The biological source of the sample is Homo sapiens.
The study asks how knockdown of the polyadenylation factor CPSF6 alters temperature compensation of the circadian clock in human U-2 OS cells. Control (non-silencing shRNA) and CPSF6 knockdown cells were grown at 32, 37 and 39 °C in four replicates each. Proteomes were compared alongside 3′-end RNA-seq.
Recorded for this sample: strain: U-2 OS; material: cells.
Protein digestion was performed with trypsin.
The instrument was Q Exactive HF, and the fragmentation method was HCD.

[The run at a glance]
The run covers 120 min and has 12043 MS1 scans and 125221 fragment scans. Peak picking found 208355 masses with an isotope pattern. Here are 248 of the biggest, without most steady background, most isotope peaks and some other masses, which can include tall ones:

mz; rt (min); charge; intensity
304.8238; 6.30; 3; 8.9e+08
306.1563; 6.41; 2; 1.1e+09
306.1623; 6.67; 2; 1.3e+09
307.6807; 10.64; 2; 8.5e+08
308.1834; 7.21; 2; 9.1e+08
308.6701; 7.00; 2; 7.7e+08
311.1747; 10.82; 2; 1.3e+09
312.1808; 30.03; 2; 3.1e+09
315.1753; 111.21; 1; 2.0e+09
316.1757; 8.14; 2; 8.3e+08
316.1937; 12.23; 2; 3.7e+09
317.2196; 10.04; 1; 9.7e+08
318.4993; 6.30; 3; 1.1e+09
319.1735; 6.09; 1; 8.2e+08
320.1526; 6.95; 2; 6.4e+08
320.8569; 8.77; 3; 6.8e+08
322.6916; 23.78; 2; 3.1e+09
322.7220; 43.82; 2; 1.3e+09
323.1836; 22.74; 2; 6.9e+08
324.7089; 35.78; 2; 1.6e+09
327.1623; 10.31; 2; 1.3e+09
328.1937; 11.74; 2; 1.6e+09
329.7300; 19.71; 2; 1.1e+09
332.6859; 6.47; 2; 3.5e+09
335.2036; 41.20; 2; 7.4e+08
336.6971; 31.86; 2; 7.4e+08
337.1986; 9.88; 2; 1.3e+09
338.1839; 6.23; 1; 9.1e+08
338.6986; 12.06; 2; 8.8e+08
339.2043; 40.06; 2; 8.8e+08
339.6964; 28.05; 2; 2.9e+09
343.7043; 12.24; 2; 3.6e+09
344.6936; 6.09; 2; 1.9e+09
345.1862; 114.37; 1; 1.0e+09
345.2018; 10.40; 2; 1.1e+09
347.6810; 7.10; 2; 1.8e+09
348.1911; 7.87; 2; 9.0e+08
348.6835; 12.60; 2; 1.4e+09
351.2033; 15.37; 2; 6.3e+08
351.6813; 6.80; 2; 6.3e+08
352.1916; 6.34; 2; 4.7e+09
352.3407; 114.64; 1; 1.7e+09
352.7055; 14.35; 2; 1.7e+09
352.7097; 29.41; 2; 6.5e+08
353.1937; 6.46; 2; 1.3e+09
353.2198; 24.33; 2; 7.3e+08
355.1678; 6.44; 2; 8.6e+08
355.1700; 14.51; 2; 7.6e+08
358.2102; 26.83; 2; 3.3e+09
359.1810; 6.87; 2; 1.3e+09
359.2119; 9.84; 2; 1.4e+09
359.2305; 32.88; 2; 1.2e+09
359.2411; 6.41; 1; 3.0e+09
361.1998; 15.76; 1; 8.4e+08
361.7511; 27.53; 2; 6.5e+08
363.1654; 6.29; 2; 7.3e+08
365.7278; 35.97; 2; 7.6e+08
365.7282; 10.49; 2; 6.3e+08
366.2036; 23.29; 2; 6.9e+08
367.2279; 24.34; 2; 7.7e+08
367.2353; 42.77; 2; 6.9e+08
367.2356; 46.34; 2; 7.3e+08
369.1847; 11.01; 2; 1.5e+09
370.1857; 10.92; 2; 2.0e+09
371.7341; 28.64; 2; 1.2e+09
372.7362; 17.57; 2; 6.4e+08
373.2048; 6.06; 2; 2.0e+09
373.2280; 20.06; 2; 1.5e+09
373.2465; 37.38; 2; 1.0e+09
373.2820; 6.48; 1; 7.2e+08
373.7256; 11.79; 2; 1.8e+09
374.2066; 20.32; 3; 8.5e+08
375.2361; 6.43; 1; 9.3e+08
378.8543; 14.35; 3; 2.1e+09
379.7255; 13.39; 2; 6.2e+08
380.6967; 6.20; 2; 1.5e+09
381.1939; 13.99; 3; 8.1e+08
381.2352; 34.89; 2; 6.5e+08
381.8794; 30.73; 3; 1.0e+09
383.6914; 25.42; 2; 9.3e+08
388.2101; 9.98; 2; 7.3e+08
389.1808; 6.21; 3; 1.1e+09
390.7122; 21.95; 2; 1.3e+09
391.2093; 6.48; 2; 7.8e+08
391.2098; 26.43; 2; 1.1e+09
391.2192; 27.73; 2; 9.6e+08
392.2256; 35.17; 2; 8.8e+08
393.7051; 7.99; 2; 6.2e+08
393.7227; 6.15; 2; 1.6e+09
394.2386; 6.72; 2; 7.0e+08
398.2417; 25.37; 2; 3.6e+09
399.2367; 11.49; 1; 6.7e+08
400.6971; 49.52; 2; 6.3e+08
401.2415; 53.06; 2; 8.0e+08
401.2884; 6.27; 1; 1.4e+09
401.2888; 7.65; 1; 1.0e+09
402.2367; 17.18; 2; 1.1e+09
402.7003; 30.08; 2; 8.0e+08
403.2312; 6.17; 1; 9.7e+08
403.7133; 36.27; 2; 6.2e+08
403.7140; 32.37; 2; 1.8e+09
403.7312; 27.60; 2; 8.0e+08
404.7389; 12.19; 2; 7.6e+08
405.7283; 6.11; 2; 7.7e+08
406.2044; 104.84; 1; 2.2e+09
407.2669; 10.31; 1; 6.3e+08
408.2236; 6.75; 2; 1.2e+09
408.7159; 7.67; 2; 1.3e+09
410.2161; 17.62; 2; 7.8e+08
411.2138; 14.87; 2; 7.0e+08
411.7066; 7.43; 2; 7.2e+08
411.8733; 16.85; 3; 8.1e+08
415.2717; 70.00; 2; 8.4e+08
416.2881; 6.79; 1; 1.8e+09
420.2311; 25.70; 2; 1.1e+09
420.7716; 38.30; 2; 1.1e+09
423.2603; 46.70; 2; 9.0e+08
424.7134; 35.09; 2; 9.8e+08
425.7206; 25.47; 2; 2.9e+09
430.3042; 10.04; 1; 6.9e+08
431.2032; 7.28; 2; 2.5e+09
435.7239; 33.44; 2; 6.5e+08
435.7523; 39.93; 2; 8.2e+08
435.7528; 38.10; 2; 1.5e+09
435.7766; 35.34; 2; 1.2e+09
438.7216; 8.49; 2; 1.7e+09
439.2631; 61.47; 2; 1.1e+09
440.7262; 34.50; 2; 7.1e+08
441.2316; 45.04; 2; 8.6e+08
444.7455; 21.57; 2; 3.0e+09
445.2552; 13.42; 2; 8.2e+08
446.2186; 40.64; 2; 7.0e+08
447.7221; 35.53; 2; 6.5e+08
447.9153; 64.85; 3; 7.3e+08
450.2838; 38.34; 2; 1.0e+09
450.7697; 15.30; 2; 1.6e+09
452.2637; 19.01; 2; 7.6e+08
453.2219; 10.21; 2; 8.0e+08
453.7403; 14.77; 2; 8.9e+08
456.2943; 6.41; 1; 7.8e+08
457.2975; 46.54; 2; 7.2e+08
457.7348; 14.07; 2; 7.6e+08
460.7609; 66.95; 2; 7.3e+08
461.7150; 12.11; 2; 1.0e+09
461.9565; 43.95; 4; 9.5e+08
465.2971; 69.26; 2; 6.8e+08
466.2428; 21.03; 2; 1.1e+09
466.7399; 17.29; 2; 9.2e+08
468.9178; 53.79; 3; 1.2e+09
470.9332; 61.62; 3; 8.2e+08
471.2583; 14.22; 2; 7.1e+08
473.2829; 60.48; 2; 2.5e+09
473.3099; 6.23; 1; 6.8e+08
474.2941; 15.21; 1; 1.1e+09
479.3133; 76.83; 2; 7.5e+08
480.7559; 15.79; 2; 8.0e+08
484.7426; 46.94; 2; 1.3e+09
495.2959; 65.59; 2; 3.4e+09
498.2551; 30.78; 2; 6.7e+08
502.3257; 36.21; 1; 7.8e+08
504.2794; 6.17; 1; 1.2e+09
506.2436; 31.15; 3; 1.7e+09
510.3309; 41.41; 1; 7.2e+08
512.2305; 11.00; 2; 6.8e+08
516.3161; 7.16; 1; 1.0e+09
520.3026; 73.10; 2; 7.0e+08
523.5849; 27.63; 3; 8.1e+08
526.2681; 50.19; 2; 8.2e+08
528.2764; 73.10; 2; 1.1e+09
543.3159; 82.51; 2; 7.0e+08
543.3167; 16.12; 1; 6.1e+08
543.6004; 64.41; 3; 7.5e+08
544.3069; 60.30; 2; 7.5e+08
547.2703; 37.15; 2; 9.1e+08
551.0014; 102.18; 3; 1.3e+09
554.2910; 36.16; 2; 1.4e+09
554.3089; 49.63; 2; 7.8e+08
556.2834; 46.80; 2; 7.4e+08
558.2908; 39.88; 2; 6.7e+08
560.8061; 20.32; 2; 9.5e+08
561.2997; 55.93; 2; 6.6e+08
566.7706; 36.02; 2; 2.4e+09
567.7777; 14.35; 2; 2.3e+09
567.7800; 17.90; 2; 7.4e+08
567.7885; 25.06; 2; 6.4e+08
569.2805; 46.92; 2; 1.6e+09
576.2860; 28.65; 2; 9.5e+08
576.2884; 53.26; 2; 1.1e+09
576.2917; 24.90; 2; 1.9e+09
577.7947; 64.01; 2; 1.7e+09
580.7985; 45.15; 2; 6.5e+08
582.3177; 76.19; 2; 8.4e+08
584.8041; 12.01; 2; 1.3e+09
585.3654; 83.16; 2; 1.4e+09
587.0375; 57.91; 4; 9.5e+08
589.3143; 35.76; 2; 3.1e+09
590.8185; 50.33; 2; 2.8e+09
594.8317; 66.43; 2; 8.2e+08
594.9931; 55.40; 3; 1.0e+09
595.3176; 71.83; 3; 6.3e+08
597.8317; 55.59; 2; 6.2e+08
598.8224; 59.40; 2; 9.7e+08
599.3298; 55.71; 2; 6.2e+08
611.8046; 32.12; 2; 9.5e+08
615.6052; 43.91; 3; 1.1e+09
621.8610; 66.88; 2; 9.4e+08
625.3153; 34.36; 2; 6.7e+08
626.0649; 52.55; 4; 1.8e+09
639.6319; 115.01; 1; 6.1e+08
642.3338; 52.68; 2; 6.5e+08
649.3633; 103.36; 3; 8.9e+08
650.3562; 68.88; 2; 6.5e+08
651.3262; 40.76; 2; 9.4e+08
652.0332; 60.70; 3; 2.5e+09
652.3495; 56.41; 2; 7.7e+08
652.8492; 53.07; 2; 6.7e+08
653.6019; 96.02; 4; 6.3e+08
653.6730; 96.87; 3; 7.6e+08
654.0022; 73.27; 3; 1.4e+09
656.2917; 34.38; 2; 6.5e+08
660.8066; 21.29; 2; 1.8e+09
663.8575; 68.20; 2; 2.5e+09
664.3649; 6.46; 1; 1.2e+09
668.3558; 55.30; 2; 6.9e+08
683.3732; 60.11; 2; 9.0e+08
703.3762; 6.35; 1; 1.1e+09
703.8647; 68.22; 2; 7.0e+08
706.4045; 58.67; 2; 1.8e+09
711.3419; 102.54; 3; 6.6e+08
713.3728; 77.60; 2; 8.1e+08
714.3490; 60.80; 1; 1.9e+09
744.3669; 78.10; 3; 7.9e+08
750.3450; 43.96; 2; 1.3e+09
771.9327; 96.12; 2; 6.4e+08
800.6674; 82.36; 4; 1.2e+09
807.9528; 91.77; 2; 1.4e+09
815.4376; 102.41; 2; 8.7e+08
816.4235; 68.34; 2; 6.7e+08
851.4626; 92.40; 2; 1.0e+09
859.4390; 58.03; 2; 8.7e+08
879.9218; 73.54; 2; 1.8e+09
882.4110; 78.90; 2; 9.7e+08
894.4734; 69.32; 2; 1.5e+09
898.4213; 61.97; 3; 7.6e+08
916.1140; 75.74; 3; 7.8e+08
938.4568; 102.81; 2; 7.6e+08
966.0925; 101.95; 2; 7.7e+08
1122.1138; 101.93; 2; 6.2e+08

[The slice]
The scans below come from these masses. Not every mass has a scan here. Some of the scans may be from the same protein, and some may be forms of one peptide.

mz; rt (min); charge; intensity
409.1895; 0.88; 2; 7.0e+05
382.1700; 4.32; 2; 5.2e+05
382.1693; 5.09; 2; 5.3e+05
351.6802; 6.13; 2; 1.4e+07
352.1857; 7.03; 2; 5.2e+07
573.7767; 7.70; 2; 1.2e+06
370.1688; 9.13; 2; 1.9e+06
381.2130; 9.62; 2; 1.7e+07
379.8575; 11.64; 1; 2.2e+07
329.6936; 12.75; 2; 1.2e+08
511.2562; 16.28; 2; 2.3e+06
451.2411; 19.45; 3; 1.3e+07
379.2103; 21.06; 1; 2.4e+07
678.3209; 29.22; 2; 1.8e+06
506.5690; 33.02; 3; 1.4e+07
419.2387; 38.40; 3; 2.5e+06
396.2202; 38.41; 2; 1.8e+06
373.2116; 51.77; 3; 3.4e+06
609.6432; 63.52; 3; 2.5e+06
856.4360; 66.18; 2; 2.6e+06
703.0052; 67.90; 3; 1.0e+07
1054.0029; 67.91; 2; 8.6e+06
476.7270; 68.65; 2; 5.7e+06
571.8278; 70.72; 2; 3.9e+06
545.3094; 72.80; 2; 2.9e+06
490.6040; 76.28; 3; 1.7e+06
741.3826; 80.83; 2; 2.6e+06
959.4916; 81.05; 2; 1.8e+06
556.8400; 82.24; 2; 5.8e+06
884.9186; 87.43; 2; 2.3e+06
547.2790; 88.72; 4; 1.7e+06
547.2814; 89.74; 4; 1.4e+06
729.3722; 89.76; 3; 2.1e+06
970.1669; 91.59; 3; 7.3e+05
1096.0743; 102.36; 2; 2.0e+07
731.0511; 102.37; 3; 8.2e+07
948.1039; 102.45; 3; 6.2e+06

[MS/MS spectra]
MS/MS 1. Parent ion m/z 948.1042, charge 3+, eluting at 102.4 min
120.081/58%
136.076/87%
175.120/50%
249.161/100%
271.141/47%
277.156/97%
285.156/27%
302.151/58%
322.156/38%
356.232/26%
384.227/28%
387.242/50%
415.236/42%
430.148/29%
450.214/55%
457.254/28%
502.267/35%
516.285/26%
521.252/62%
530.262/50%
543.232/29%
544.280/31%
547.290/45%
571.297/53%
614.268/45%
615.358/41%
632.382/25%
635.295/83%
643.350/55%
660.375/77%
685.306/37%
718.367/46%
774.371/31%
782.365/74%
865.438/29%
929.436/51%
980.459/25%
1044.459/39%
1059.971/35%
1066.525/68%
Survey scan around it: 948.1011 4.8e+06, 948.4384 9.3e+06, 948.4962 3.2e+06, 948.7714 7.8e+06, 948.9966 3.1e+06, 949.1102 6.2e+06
Possible identities:
1. LYVGNIPFGITEEAM[Dioxidation]MDFFNAQM[Oxidation]R 20%
2. LYVGNIPFGITEEAMM[Dioxidation]DFFNAQM[Oxidation]R 20%
Source protein: Splicing factor U2AF 65 kDa subunit (U2AF2, P26368), if the peptide is right
Assignments for the first candidate: 120.081 imm. F | 136.076 imm. Y | 175.120 y1 | 249.161 a2 | 271.141 VGN internal | 277.156 b2 | 285.156 GNI internal | 302.151 PFG internal | 322.156 y2 | 384.227 VGNI internal | 415.236 b4-H2O | 450.214 y3 | 457.254 y4-CH4SO | 516.285 PFGIT internal | 521.252 y4 | 530.262 b5-NH3 | 547.290 b5 | 571.297 y5-CH4SO | 632.382 a6 | 635.295 y5 | 643.350 b6-NH3 | 660.375 b6 | 718.367 y6-CH4SO | 782.365 y6 | 865.438 y7-CH4SO | 929.436 y7 | 980.459 y8-CH4SO | 1044.459 y8

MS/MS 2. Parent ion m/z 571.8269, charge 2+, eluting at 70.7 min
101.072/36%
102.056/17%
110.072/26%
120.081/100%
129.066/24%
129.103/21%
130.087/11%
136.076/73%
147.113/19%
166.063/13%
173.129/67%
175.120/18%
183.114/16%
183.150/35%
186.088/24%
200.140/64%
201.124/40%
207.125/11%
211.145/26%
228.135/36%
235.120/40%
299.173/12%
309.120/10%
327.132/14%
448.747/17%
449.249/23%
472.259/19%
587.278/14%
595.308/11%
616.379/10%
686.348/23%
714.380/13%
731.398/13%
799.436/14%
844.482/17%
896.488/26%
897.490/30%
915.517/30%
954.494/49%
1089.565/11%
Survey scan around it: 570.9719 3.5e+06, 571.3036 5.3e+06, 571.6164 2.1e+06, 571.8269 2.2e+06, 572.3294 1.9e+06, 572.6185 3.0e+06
Possible identities:
1. NLALDINELK 99%
Source protein: CCR4-NOT transcription complex subunit 1 (CNOT1, A5YKK6)
Assignments: 102.056 imm. E | 129.103 y1-H2O | 130.087 y1-NH3 | 147.113 y1 | 200.140 a2 | 228.135 b2 | 299.173 b3 | 731.398 y6 | 844.482 y7 | 915.517 y8

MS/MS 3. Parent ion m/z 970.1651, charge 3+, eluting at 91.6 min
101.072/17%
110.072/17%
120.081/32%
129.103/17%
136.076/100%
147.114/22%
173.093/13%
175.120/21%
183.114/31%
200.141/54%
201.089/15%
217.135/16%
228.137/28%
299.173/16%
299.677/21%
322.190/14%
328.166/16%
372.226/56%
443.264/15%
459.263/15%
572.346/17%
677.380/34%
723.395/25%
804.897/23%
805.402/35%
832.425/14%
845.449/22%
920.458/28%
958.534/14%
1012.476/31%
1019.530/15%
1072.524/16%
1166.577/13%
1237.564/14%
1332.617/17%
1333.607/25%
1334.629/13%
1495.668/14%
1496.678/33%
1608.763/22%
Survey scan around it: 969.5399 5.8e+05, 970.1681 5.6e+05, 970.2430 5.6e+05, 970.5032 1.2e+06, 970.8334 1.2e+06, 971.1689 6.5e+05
Possible identities:
1. QVASPFTLIIDDPSGNSFVENPHAPQK 90%
Source protein: Zinc finger protein ZPR1 (ZPR1, O75312)
Assignments: 101.072 a1 | 110.072 imm. H | 120.081 imm. F | 129.103 y1-H2O | 147.114 y1 | 200.141 a2 | 228.137 b2 | 299.173 b3 | 372.226 y3 | 443.264 y4 | 459.263 PFTL internal | 572.346 PFTLI internal | 677.380 y6 | 804.897 y15^2 | 805.402 y15^2 M+1 | 920.458 y8 | 1019.530 y9 | 1608.763 y15

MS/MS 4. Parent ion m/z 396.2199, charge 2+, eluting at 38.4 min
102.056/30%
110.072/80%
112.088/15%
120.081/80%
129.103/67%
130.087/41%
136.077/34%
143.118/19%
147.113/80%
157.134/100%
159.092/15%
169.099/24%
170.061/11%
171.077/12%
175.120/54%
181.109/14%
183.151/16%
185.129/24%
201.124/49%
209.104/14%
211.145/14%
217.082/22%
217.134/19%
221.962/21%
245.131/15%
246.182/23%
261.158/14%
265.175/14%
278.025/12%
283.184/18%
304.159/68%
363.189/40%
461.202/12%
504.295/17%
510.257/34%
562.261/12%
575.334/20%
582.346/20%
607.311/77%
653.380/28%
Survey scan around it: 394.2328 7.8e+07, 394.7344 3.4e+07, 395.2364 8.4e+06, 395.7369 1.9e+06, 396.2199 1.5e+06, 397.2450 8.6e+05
Possible identities:
1. ALPFSEK 95%
Source protein: Mitotic deacetylase-associated SANT domain protein (MIDEAS, Q6PJG2)
Assignments: 102.056 imm. E | 120.081 imm. F | 129.103 y1-H2O | 130.087 y1-NH3 | 147.113 y1 | 157.134 a2 | 183.151 LP-CO internal | 185.129 b2 | 211.145 LP internal | 217.082 SE internal | 217.134 PF-CO internal | 245.131 PF internal | 304.159 y5^2 | 363.189 y3 | 461.202 PFSE internal | 510.257 y4 | 607.311 y5

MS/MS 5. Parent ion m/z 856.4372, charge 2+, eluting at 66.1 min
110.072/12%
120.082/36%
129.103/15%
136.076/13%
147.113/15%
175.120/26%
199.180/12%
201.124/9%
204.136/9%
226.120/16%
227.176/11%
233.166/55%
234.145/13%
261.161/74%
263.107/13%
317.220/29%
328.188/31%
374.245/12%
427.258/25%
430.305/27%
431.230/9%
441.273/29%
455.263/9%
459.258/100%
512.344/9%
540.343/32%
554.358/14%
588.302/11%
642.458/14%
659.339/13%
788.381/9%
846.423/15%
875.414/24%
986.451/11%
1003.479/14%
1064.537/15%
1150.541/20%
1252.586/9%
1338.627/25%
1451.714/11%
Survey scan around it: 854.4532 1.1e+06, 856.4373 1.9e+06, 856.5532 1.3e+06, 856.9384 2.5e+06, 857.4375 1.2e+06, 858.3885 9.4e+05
Possible identities:
1. IFLSTFQSEAEPQSK 99%
Source protein: G-protein coupled receptor 39 (GPR39, O43194)
Assignments: 120.082 imm. F | 129.103 y1-H2O | 147.113 y1 | 201.124 LS internal | 226.120 PQ internal | 233.166 a2 | 234.145 y2 | 261.161 b2 | 374.245 b3 | 459.258 y4 | 588.302 y5 | 659.339 y6 | 788.381 y7 | 875.414 y8 | 986.451 y9-NH3 | 1003.479 y9 | 1150.541 y10 | 1338.627 y12 | 1451.714 y13

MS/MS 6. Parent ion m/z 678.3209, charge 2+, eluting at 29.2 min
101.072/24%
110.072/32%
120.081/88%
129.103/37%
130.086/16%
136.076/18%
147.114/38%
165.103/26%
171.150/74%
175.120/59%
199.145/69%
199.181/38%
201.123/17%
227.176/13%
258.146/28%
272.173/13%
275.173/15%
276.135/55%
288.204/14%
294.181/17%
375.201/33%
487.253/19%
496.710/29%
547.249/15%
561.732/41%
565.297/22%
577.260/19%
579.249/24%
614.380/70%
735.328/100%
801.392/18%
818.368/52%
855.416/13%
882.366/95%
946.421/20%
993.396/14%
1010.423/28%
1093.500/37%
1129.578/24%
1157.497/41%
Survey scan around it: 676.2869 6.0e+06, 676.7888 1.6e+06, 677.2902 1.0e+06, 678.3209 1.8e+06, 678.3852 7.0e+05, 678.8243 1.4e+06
Possible identities:
1. VVFQM[Oxidation]GTSDAER 99%
Source protein: tRNA-dihydrouridine(20) synthase [NAD(P)+]-like (DUS2, Q9NX74)
Assignments: 101.072 imm. Q | 120.081 imm. F | 171.150 a2 | 175.120 y1 | 199.145 b2 | 276.135 FQ internal | 375.201 y3 | 496.710 y9-H2O^2 | 547.249 y10-CH4SO^2 | 577.260 y5 | 579.249 y10^2 | 735.328 y7 | 818.368 y8-CH4SO | 882.366 y8 | 946.421 y9-CH4SO | 993.396 y9-NH3 | 1010.423 y9 | 1093.500 y10-CH4SO | 1157.497 y10

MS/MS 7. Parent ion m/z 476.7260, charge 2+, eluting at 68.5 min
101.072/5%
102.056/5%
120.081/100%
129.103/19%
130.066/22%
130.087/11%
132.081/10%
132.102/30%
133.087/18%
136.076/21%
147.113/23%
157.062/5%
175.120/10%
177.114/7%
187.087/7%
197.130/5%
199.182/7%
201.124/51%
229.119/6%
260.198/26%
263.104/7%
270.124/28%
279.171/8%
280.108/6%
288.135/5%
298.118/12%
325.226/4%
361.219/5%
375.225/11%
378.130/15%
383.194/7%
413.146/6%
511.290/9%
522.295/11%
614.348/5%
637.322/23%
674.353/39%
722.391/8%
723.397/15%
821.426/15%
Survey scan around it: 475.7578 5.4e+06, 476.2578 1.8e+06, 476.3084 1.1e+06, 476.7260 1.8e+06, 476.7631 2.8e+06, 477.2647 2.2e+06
Possible identities:
1. EWDFDLK 95%
Source protein: Translation machinery-associated protein 16 (TMA16, Q96EY4)
Assignments: 102.056 a1 | 120.081 imm. F | 129.103 y1-H2O | 130.087 y1-NH3 | 147.113 y1 | 260.198 y2 | 288.135 a2 | 298.118 b2-H2O | 375.225 y3 | 378.130 DFD internal | 413.146 b3-H2O | 522.295 y4 | 637.322 y5
Probable co-eluting peptide: KPVADYFL (2+), giving 132.102 y1 | 279.171 y2 | 325.226 b3 | 511.290 b5 | 674.353 b6 | 821.426 b7

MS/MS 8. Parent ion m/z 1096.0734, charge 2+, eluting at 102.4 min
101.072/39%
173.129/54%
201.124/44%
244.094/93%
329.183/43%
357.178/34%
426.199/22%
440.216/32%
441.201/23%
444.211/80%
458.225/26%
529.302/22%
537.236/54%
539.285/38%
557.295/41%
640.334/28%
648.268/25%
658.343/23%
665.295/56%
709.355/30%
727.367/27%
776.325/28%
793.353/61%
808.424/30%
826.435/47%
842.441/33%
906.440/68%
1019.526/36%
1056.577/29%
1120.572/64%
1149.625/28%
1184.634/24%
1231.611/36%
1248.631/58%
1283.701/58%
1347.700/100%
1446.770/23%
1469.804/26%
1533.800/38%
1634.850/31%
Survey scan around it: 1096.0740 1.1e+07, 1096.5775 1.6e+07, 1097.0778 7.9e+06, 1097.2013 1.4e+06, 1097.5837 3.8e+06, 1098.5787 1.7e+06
Possible identities:
1. TVQDLTSVVQTLLQQM[Oxidation]QDK 99%
Source protein: Heat shock factor-binding protein 1 (HSBP1, O75506)
Assignments: 101.072 imm. Q | 173.129 a2 | 201.124 b2 | 244.094 QD internal | 329.183 b3 | 357.178 QDL internal | 426.199 b4-H2O | 444.211 b4 | 458.225 QDLT internal | 529.302 a5 | 537.236 y4 | 539.285 b5-H2O | 557.295 b5 | 640.334 b6-H2O | 648.268 y5-NH3 | 658.343 b6 | 665.295 y5 | 727.367 b7-H2O | 776.325 y6-NH3 | 793.353 y6 | 826.435 b8-H2O | 842.441 y7-CH4SO | 906.440 y7 | 1019.526 y8 | 1056.577 y9-CH4SO | 1120.572 y9 | 1184.634 y10-CH4SO | 1231.611 y10-NH3 | 1248.631 y10 | 1283.701 y11-CH4SO | 1347.700 y11 | 1446.770 y12 | 1469.804 y13-CH4SO | 1533.800 y13 | 1634.850 y14

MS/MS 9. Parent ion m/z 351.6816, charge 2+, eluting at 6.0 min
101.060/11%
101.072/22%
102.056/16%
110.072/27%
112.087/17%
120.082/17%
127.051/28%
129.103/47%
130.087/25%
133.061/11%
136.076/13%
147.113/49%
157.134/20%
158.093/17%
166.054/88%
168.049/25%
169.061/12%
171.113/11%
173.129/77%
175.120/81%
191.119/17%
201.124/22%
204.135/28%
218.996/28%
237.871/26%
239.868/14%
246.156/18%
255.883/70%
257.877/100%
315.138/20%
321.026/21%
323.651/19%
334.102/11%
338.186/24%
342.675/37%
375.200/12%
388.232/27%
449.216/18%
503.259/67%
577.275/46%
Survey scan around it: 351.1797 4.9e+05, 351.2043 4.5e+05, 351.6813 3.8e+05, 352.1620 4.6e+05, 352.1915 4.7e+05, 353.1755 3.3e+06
Possible identities:
1. QGEGGVR 85%
Source protein: Zinc finger CCHC domain-containing protein 3 (ZCCHC3, Q9NUD5)
Assignments: 101.072 a1 | 102.056 imm. E | 112.087 imm. R-NH3 | 158.093 a2 | 169.061 b2-NH3 | 175.120 y1 | 342.675 precursor-H2O^2 | 388.232 y4

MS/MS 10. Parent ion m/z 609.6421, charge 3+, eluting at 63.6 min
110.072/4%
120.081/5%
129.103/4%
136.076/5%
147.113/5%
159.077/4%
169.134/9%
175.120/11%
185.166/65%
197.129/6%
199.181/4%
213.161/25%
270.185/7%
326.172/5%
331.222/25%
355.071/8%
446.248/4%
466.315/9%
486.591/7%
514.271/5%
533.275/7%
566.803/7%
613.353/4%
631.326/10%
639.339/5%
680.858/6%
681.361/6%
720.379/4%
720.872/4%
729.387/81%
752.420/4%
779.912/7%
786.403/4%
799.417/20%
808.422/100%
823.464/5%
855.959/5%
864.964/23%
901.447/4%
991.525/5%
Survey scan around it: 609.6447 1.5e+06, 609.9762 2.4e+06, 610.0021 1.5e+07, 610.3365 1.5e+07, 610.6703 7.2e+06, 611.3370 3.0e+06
Possible identities:
1. RLPVM[Oxidation]M[Oxidation]DEALSYLEK 90%
Source protein: Dolichyl-phosphate beta-glucosyltransferase (ALG5, Q9Y673)
Assignments: 129.103 y1-H2O | 136.076 imm. Y | 147.113 y1 | 175.120 b3-H2O^2 | 466.315 b4 | 613.353 b5 | 639.339 y5 | 752.420 y6 | 823.464 y7

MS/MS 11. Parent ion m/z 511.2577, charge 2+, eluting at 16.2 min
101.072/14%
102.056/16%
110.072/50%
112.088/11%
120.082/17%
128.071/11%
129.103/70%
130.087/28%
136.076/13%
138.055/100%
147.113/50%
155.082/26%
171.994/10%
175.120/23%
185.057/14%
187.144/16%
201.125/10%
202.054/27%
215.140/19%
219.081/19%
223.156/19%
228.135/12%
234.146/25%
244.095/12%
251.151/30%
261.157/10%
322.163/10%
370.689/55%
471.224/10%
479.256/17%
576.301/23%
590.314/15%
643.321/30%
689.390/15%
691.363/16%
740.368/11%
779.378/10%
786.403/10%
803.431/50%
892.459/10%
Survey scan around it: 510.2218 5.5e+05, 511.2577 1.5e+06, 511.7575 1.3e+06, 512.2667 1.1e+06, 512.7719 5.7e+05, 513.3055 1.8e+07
Possible identities:
1. AM[Oxidation]NLDQVSK 99%
Source protein: Transcriptional enhancer factor TEF-5 (TEAD3, Q99594)
Assignments: 101.072 imm. Q | 129.103 y1-H2O | 130.087 y1-NH3 | 147.113 y1 | 155.082 b2-CH4SO | 219.081 b2 | 234.146 y2 | 471.224 NLDQ internal | 479.256 precursor-CH4SO^2 | 576.301 y5 | 689.390 y6 | 786.403 y7-NH3 | 803.431 y7

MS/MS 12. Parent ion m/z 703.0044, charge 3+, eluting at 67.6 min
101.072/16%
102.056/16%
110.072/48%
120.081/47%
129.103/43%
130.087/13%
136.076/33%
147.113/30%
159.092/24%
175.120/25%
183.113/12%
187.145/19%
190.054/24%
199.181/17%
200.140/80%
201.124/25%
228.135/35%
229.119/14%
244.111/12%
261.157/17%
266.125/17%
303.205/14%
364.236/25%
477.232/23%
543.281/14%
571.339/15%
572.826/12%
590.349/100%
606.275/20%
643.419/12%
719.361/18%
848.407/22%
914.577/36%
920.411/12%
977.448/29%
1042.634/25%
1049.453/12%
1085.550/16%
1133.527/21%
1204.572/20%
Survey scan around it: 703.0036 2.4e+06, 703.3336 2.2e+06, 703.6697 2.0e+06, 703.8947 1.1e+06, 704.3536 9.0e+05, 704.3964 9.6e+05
Possible identities:
1. NIADLM[Oxidation]TQAGVEELESENK 99%
Source protein: Heat shock factor-binding protein 1 (HSBP1, O75506)
Assignments: 101.072 imm. Q | 102.056 imm. E | 129.103 y1-H2O | 130.087 y1-NH3 | 147.113 y1 | 200.140 a2 | 228.135 b2 | 261.157 y2 | 477.232 y4 | 606.275 y5 | 719.361 y6 | 848.407 y7 | 977.448 y8 | 1133.527 y10 | 1204.572 y11

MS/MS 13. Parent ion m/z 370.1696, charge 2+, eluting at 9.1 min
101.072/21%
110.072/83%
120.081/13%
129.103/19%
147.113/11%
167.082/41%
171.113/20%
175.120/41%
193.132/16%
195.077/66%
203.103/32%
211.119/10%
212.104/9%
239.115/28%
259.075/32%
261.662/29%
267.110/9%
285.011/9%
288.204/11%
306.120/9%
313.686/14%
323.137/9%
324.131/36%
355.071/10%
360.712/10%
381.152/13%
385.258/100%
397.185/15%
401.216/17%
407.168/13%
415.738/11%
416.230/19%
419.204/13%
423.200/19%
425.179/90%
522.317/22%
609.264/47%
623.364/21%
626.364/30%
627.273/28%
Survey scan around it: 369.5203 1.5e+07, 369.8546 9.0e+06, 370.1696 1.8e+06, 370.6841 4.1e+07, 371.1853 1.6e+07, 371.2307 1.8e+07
Possible identities:
1. GTFDGDK 60%
Source protein: Pumilio homolog 1 (PUM1, Q14671), if the peptide is right
Assignments: 120.081 imm. F | 129.103 y1-H2O | 147.113 y1

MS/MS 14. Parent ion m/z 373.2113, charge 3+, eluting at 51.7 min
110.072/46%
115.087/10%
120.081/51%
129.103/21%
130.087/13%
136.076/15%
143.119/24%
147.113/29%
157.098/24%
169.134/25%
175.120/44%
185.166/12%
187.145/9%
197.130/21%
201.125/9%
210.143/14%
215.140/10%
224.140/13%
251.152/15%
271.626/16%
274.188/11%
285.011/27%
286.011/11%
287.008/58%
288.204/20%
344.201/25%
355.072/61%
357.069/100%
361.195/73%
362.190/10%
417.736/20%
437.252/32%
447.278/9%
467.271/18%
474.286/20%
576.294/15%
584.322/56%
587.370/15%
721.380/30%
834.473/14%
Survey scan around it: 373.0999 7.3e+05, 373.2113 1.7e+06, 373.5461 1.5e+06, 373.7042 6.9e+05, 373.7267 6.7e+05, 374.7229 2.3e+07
Possible identities:
1. SPVLHFYVR 99%
Source protein: Phosphoribosylformylglycinamidine synthase (PFAS, O15067)
Assignments: 110.072 imm. H | 120.081 imm. F | 136.076 imm. Y | 157.098 a2 | 169.134 PV-CO internal | 175.120 y1 | 197.130 PV internal | 251.152 LH internal | 274.188 y2 | 344.201 y8^3 | 361.195 y5^2 | 417.736 y6^2 | 437.252 y3 | 467.271 y7^2 | 584.322 y4 | 721.380 y5 | 834.473 y6

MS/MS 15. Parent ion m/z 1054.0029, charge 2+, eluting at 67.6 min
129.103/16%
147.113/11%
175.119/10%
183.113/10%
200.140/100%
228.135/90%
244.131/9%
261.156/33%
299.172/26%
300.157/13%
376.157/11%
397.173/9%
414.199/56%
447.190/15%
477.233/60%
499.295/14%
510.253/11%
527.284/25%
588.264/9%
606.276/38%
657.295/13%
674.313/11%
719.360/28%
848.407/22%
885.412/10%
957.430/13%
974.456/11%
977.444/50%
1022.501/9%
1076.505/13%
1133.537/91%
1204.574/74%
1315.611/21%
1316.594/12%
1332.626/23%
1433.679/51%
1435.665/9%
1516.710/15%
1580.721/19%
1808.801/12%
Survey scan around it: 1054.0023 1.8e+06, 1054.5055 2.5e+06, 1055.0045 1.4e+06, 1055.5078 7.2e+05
The same neutral mass as scan 12, in a different charge state and at about the same time. Recurring here: scan 12's y2, y4, y5, y6, y7, y8, y10 and y11.
Possible identities:
1. NIADLM[Oxidation]TQAGVEELESENK 99%
Source protein: Heat shock factor-binding protein 1 (HSBP1, O75506)
Assignments: 129.103 y1-H2O | 147.113 y1 | 200.140 a2 | 228.135 b2 | 244.131 y2-NH3 | 261.156 y2 | 299.172 b3 | 300.157 IAD internal | 376.157 DLM[Oxidation] internal | 397.173 b4-NH3 | 414.199 b4 | 447.190 ADLM[Oxidation] internal | 477.233 y4 | 510.253 b5-NH3 | 527.284 b5 | 588.264 y5-H2O | 606.276 y5 | 657.295 b6-NH3 | 674.313 b6 | 719.360 y6 | 848.407 y7 | 885.412 b8-H2O | 957.430 b9-NH3 | 974.456 b9 | 977.444 y8 | 1076.505 y9 | 1133.537 y10 | 1204.574 y11 | 1315.611 y12-NH3 | 1332.626 y12 | 1433.679 y13 | 1516.710 y14-CH4SO | 1580.721 y14

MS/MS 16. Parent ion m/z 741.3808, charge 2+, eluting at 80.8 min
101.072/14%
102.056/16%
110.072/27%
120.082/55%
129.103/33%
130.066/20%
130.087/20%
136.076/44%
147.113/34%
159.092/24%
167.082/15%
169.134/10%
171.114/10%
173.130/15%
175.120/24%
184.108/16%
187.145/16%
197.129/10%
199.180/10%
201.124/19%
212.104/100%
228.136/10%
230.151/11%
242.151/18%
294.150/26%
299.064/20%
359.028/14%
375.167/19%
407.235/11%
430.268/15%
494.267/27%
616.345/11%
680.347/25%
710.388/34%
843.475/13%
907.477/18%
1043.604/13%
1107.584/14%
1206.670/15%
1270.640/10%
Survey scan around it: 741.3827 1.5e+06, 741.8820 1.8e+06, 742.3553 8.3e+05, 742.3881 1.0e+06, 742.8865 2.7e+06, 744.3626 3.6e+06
Possible identities:
1. PNYSLNLWSIM[Oxidation]K 99%
Source protein: Oxysterol-binding protein 1 (OSBP, P22059) (or a close relative)
Assignments: 129.103 y1-H2O | 130.087 y1-NH3 | 136.076 imm. Y | 147.113 y1 | 159.092 imm. W | 173.130 SL-CO internal | 184.108 a2 | 201.124 SL internal | 212.104 b2 | 228.136 LN internal | 230.151 y2-CH4SO | 294.150 y2 | 375.167 b3 | 407.235 y3 | 430.268 y4-CH4SO | 494.267 y4 | 616.345 y5-CH4SO | 680.347 y5 | 843.475 y7-CH4SO | 907.477 y7 | 1107.584 y9

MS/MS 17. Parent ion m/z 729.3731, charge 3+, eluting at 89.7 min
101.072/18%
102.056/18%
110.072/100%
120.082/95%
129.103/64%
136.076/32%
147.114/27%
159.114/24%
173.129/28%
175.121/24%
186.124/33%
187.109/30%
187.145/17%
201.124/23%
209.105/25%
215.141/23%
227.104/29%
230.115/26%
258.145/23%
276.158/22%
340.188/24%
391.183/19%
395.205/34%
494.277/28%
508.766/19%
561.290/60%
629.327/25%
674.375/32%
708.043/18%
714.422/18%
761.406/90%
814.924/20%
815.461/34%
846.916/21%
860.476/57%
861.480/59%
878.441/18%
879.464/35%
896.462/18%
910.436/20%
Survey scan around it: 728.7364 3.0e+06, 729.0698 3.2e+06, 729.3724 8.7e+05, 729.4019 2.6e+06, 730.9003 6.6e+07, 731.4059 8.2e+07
Possible identities:
1. SVAHVTEADLFHTIETLM[Oxidation]R 90%
Source protein: CCR4-NOT transcription complex subunit 1 (CNOT1, A5YKK6)
Assignments: 102.056 imm. E | 110.072 imm. H | 120.082 imm. F | 159.114 a2 | 175.121 y1 | 187.109 b2 | 258.145 b3 | 395.205 b4 | 494.277 b5 | 508.766 y8^2 | 708.043 precursor-CH4SO^3 | 714.422 y6-CH4SO | 761.406 b14^2 | 814.924 y14-CH4SO^2 | 846.916 y14^2 | 879.464 y7 | 896.462 y15^2 | 910.436 b9
Probable co-eluting peptide: GKPEIVGSNLDTLVSIGLDEK (3+), giving 147.114 y1 | 186.124 b2 | 276.158 y2 | 391.183 y3 | 561.290 y5 | 674.375 y6 | 860.476 y8

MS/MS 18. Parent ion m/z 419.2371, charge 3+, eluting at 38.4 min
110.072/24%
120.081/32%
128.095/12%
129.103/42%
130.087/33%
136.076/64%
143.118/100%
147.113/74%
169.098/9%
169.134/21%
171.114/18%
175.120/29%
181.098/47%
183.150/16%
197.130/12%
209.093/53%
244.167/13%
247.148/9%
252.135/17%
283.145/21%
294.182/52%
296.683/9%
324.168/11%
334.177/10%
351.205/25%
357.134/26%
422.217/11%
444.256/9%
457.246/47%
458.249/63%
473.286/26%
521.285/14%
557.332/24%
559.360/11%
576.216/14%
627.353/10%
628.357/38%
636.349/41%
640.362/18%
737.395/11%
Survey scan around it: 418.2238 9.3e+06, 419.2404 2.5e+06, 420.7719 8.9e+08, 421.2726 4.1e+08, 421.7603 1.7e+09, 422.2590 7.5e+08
Possible identities:
1. GLHNVVYGIQR 90%
Source protein: CCR4-NOT transcription complex subunit 1 (CNOT1, A5YKK6)
Assignments: 110.072 imm. H | 136.076 imm. Y | 143.118 a2 | 171.114 b2 | 175.120 y1 | 334.177 YGI internal | 422.217 b4 | 473.286 y4 | 521.285 b5 | 628.357 precursor^2 | 636.349 y5

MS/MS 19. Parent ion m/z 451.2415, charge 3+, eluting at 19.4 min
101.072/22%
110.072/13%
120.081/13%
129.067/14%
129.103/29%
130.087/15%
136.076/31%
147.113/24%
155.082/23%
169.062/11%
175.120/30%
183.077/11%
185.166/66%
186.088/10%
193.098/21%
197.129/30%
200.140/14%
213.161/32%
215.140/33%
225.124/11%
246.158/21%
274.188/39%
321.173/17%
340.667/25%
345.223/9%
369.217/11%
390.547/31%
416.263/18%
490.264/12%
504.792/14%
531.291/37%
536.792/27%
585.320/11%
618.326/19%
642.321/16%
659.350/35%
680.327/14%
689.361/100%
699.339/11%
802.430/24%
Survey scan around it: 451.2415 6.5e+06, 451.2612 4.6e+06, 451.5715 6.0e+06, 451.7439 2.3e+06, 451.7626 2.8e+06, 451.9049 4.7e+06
Possible identities:
1. TVARGDASPGAPPR 45%
Source protein: Tenascin-X (TNXB, P22105), if the peptide is right
Assignments: 175.120 y1 | 369.217 y3

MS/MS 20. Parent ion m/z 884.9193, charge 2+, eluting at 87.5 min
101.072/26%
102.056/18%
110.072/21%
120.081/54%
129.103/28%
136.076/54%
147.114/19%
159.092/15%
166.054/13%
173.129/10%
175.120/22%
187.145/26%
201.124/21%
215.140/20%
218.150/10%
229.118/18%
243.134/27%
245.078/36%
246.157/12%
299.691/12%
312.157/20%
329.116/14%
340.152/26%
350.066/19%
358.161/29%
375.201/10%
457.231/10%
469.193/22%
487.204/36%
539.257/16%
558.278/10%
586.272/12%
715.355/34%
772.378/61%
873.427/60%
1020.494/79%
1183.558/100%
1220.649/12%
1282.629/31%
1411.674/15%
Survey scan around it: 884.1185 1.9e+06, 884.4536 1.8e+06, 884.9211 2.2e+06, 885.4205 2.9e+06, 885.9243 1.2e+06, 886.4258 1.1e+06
Possible identities:
1. EDIEVYFTGPGWEAR 99%
Source protein: Transcription factor p65 (RELA, Q04206)
Assignments: 102.056 a1 | 120.081 imm. F | 136.076 imm. Y | 159.092 imm. W | 175.120 y1 | 201.124 DI-CO internal | 215.140 IE-CO internal | 229.118 DI internal | 243.134 IE internal | 245.078 b2 | 246.157 y2 | 340.152 b3-H2O | 358.161 b3 | 375.201 y3 | 457.231 DIEV internal | 469.193 b4-H2O | 487.204 b4 | 558.278 a5 | 586.272 b5 | 715.355 y6 | 772.378 y7 | 873.427 y8 | 1020.494 y9 | 1183.558 y10 | 1282.629 y11 | 1411.674 y12

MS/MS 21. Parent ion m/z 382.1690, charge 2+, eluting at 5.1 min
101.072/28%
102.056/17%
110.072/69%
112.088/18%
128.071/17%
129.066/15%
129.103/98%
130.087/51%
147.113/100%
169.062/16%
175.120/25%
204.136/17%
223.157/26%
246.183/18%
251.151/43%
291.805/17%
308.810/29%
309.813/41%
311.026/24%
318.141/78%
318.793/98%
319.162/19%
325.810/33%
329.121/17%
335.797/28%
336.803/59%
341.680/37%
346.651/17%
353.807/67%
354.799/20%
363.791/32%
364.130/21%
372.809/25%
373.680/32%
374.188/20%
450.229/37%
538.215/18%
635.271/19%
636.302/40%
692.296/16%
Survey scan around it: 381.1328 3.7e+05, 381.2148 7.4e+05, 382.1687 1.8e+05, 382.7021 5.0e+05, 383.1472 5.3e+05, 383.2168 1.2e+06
Possible identities:
1. AGPEM[Oxidation]DK 95%
Source protein: CCR4-NOT transcription complex subunit 1 (CNOT1, A5YKK6)
Assignments: 101.072 a2 | 102.056 imm. E | 129.066 b2 | 129.103 y1-H2O | 130.087 y1-NH3 | 147.113 y1 | 318.141 y5^2 | 346.651 y6^2 | 538.215 y4 | 635.271 y5 | 692.296 y6

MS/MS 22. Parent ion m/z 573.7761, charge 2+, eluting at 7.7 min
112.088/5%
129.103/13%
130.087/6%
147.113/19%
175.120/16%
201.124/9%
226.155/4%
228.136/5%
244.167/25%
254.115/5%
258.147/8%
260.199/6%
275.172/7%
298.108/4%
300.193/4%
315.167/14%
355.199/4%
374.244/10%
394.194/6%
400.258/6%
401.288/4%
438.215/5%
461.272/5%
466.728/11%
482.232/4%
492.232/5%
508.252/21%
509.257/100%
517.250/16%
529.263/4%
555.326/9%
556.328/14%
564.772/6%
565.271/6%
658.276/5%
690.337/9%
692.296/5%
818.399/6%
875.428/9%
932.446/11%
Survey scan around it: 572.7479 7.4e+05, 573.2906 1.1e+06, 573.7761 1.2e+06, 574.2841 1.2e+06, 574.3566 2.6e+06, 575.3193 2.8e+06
Possible identities:
1. [Acetyl]-ATGGGAEEERK 99%
Source protein: Zinc finger CCHC domain-containing protein 3 (ZCCHC3, Q9NUD5)
Assignments: 112.088 imm. R-NH3 | 129.103 y1-H2O | 130.087 y1-NH3 | 147.113 y1 | 254.115 b3-H2O | 438.215 y8^2 | 466.728 y9^2 | 508.252 y10-H2O^2 | 517.250 y10^2 | 564.772 precursor-H2O^2 | 565.271 precursor-H2O^2 M+1 | 690.337 y5 | 818.399 y7 | 875.428 y8 | 932.446 y9

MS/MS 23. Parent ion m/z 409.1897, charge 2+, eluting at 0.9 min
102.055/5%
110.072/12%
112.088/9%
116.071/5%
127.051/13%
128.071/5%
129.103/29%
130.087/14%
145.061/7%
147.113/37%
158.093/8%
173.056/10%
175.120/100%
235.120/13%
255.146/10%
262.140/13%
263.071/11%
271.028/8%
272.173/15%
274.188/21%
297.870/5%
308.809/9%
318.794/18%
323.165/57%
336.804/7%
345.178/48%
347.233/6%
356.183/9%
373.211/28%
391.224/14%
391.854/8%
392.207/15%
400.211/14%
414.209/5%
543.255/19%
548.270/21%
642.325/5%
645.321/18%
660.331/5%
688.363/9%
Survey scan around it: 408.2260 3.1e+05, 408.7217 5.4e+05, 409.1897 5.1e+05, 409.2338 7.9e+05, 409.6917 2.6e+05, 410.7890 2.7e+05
Possible identities:
1. GDPGDQTK 90%
Source protein: Constitutive coactivator of PPAR-gamma-like protein 1 (FAM120A, Q9NZB2)
Assignments: 129.103 y1-H2O | 130.087 y1-NH3 | 145.061 a2 | 147.113 y1 | 173.056 b2 | 323.165 y6^2 | 548.270 y5 | 645.321 y6

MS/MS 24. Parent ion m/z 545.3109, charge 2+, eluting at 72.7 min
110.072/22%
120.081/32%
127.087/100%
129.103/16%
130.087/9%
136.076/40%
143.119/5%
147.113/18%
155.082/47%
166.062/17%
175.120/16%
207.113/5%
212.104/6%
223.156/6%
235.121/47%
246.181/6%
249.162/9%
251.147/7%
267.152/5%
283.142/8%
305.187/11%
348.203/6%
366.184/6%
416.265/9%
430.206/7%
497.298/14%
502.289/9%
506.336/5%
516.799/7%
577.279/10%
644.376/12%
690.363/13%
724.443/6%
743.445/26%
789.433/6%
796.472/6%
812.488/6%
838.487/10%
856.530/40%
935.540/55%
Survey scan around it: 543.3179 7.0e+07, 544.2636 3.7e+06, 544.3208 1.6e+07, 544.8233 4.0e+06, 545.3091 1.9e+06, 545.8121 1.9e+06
Possible identities:
1. GPPNAFFLVK 99%
Source protein: Transcriptional enhancer factor TEF-5 (TEAD3, Q99594)
Assignments: 120.081 imm. F | 127.087 a2 | 129.103 y1-H2O | 130.087 y1-NH3 | 147.113 y1 | 155.082 b2 | 212.104 PN internal | 246.181 y2 | 283.142 PNA internal | 366.184 AFF internal | 506.336 y4 | 516.799 y9^2 | 577.279 PNAFF internal | 690.363 PNAFFL internal | 724.443 y6 | 838.487 y7 | 935.540 y8

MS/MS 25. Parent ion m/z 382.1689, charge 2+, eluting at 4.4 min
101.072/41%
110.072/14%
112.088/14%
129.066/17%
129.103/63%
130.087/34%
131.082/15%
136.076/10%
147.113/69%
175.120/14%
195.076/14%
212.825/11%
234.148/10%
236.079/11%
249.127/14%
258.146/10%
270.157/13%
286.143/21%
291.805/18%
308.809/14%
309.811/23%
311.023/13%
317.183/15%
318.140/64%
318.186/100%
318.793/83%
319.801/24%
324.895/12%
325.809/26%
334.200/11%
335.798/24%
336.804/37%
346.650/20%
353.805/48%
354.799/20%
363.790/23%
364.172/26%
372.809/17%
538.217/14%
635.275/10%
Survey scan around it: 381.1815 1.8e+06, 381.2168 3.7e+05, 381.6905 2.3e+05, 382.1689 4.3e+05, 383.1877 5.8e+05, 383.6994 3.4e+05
The same precursor as scan 21. Shared peaks include that scan's b2, y1, y4, y5, y5^2 and y6^2.
Possible identities:
1. AGPEM[Oxidation]DK 99%
Source protein: CCR4-NOT transcription complex subunit 1 (CNOT1, A5YKK6)
Assignments: 101.072 a2 | 129.066 b2 | 129.103 y1-H2O | 130.087 y1-NH3 | 147.113 y1 | 286.143 y5-CH4SO^2 | 318.140 y5^2 | 346.650 y6^2 | 538.217 y4 | 635.275 y5

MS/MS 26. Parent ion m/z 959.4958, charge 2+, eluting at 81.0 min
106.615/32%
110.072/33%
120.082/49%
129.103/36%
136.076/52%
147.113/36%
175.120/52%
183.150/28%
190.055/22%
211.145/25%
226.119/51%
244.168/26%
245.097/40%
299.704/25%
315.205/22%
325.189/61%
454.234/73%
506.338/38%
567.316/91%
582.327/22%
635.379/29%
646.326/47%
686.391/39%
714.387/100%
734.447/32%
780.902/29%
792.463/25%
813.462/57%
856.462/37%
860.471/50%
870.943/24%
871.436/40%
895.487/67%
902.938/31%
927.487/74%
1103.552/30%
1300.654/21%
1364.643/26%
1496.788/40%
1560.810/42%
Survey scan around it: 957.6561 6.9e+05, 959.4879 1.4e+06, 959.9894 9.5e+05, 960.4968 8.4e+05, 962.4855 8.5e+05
Possible identities:
1. IPM[Oxidation]PVNFNEPLSM[Oxidation]LQR 90%
Source protein: Oxysterol-binding protein 1 (OSBP, P22059) (or a close relative)
Assignments: 120.082 imm. F | 175.120 y1 | 183.150 a2 | 211.145 b2 | 454.234 NEPL internal | 780.902 y13^2 | 860.471 y7 | 870.943 y15-CH4SO^2 | 902.938 y15^2 | 927.487 precursor-CH4SO^2 | 1103.552 y9 | 1364.643 y11 | 1496.788 y13-CH4SO | 1560.810 y13

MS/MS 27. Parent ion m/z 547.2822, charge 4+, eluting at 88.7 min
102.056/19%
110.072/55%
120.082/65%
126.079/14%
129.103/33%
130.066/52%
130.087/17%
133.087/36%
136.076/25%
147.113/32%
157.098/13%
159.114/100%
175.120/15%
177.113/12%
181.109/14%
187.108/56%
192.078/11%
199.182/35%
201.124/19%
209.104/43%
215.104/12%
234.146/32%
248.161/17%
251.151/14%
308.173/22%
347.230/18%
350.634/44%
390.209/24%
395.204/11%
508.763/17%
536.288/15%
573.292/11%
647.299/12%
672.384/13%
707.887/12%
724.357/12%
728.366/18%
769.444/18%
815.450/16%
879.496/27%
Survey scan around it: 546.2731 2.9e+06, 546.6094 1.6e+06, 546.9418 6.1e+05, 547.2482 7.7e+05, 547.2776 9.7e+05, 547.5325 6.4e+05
The same neutral mass as scan 17, in a different charge state. Shared peaks include scan 17's b2, b4, y1 and y8^2.
Possible identities:
1. SVAHVTEADLFHTIETLM[Oxidation]R 90%
Source protein: CCR4-NOT transcription complex subunit 1 (CNOT1, A5YKK6)
Assignments: 102.056 imm. E | 110.072 imm. H | 120.082 imm. F | 159.114 a2 | 175.120 y1 | 187.108 b2 | 308.173 VAH internal | 395.204 b4 | 508.763 y8^2 | 536.288 y4 | 573.292 y9-H2O^2 | 724.357 b7

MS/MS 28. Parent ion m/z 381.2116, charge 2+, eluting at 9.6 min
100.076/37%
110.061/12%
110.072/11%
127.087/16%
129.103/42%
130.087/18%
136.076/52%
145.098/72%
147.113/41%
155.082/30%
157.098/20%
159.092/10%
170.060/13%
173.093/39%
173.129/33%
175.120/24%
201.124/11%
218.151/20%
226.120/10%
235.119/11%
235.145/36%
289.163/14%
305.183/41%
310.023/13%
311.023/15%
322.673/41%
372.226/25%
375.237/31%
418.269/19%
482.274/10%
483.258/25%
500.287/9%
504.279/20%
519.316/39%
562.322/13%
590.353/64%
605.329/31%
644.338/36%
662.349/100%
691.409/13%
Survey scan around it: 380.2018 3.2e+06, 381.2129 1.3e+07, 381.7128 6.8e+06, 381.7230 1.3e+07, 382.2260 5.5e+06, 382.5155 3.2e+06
Possible identities:
1. VGTETVR 99%
Source protein: Phosphoribosylformylglycinamidine synthase (PFAS, O15067)
Assignments: 129.103 a2 | 157.098 b2 | 175.120 y1 | 322.673 y6-H2O^2 | 375.237 y3 | 504.279 y4 | 605.329 y5 | 644.338 y6-H2O | 662.349 y6

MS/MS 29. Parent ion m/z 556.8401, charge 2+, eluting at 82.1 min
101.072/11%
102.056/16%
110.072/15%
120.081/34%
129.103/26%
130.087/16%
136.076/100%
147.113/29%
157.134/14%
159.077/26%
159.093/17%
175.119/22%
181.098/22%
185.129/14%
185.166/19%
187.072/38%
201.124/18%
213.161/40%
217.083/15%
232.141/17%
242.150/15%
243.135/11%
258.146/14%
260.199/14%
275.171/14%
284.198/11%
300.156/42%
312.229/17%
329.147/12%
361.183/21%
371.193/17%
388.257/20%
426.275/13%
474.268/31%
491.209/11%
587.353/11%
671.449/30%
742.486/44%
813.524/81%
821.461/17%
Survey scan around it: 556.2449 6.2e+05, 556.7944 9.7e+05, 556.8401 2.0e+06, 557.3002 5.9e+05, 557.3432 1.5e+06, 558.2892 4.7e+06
Possible identities:
1. DAIAALGLLQK 99%
Source protein: CCR4-NOT transcription complex subunit 1 (CNOT1, A5YKK6)
Assignments: 101.072 imm. Q | 129.103 y1-H2O | 130.087 y1-NH3 | 147.113 y1 | 159.077 a2 | 187.072 b2 | 242.150 ALG internal | 258.146 y2-NH3 | 275.171 y2 | 284.198 LGL internal | 300.156 b3 | 371.193 b4 | 388.257 y3 | 671.449 y6 | 742.486 y7 | 813.524 y8

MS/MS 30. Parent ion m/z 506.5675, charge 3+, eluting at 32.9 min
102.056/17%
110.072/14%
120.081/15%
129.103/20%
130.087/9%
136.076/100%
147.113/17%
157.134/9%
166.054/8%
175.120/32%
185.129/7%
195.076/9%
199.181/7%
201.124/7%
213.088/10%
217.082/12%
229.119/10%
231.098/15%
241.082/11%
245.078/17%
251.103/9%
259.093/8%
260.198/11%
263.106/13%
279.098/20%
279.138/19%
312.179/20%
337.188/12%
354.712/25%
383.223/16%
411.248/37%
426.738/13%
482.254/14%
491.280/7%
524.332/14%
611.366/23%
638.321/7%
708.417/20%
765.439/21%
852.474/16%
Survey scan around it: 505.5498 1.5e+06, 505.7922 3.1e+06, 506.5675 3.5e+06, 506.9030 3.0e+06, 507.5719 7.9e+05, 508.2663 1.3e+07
Possible identities:
1. EEEEGAEASARSPR 60%
Source protein: Progesterone receptor (PGR, P06401), if the peptide is right
Assignments: 102.056 a1 | 175.120 y1 | 231.098 a2 | 241.082 b2-H2O | 259.093 b2 | 337.188 y6^2

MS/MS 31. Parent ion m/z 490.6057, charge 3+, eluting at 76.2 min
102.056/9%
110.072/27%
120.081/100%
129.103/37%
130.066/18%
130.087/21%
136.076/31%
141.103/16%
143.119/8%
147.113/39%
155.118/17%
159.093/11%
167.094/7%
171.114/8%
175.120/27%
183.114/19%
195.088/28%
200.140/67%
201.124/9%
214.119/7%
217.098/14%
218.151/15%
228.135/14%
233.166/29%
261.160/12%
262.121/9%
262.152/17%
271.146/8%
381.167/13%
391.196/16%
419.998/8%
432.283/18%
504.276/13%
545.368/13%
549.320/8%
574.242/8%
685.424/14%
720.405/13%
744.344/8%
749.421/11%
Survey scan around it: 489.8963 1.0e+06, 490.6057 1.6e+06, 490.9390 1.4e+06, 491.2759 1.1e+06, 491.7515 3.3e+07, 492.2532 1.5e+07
Possible identities:
1. NLGHWLGM[Oxidation]ITLAK 99%
Source protein: CCR4-NOT transcription complex subunit 1 (CNOT1, A5YKK6)
Assignments: 110.072 imm. H | 129.103 y1-H2O | 130.087 y1-NH3 | 147.113 y1 | 159.093 imm. W | 200.140 a2 | 201.124 y2-NH3 | 218.151 y2 | 228.135 b2 | 381.167 GHW internal | 432.283 y4 | 545.368 y5 | 685.424 y7-CH4SO | 749.421 y7

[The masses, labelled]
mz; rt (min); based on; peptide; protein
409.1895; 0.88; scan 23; GDPGDQTK; FAM120A
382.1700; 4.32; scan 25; AGPEM[Oxidation]DK; CNOT1
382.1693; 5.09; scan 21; AGPEM[Oxidation]DK; CNOT1
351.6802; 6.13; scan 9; QGEGGVR; ZCCHC3
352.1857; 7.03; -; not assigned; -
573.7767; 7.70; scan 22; [Acetyl]-ATGGGAEEERK; ZCCHC3
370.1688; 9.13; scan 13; GTFDGDK (uncertain); PUM1, if the peptide is right
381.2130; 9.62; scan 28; VGTETVR; PFAS
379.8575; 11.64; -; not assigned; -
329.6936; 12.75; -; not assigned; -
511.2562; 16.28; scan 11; AM[Oxidation]NLDQVSK; TEAD3
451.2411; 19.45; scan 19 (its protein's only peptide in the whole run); TVARGDASPGAPPR (only a guess); TNXB, if the peptide is right (rests on one peptide)
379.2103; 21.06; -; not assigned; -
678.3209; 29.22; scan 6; VVFQM[Oxidation]GTSDAER; DUS2
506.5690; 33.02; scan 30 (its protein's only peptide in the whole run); EEEEGAEASARSPR (uncertain); PGR, if the peptide is right (rests on one peptide)
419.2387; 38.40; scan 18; GLHNVVYGIQR; CNOT1
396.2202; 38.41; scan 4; ALPFSEK; MIDEAS
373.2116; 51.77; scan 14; SPVLHFYVR; PFAS
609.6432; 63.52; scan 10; RLPVM[Oxidation]M[Oxidation]DEALSYLEK; ALG5
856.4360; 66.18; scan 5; IFLSTFQSEAEPQSK; GPR39
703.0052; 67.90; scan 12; NIADLM[Oxidation]TQAGVEELESENK; HSBP1
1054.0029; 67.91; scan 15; NIADLM[Oxidation]TQAGVEELESENK; HSBP1
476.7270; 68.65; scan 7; EWDFDLK; TMA16
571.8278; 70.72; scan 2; NLALDINELK; CNOT1
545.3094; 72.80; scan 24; GPPNAFFLVK; TEAD3
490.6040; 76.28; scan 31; NLGHWLGM[Oxidation]ITLAK; CNOT1
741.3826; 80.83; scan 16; PNYSLNLWSIM[Oxidation]K; OSBP (or a close relative)
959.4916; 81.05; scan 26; IPM[Oxidation]PVNFNEPLSM[Oxidation]LQR; OSBP (or a close relative)
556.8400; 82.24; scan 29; DAIAALGLLQK; CNOT1
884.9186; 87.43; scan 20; EDIEVYFTGPGWEAR; RELA
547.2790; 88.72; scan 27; SVAHVTEADLFHTIETLM[Oxidation]R; CNOT1
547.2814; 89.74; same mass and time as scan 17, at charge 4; SVAHVTEADLFHTIETLM[Oxidation]R; CNOT1
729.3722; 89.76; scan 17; SVAHVTEADLFHTIETLM[Oxidation]R; CNOT1
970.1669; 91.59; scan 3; QVASPFTLIIDDPSGNSFVENPHAPQK; ZPR1
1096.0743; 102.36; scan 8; TVQDLTSVVQTLLQQM[Oxidation]QDK; HSBP1
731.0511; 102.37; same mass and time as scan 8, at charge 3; TVQDLTSVVQTLLQQM[Oxidation]QDK; HSBP1
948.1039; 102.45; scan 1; LYVGNIPFGITEEAM[Dioxidation]MDFFNAQM[Oxidation]R (only a guess); U2AF2, if the peptide is right

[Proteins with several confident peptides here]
- Scans 2, 17, 18, 21, 25, 27, 29 and 31: 6 peptides of CCR4-NOT transcription complex subunit 1 (CNOT1, A5YKK6). These scans cover residues 373-383, 1194-1206, 1289-1298, 1515-1521, 1654-1664 and 1775-1793 of its 2376 residues.
- Scans 8, 12 and 15: 2 peptides of Heat shock factor-binding protein 1 (HSBP1, O75506). These scans cover residues 8-26 and 51-69 of its 76 residues.
- Scans 9 and 22: 2 peptides of Zinc finger CCHC domain-containing protein 3 (ZCCHC3, Q9NUD5). These scans cover residues 2-12 and 305-311 of its 403 residues.
- Scans 11 and 24: 2 peptides of Transcriptional enhancer factor TEF-5 (TEAD3, Q99594). These scans cover residues 111-119 and 289-298 of its 435 residues.
- Scans 14 and 28: 2 peptides of Phosphoribosylformylglycinamidine synthase (PFAS, O15067). These scans cover residues 2-10 and 812-818 of its 1338 residues.
- Scans 16 and 26: 2 peptides of Oxysterol-binding protein 1 (OSBP, P22059). These scans cover residues 413-424 and 434-449 of its 807 residues. Each could also come from a close relative.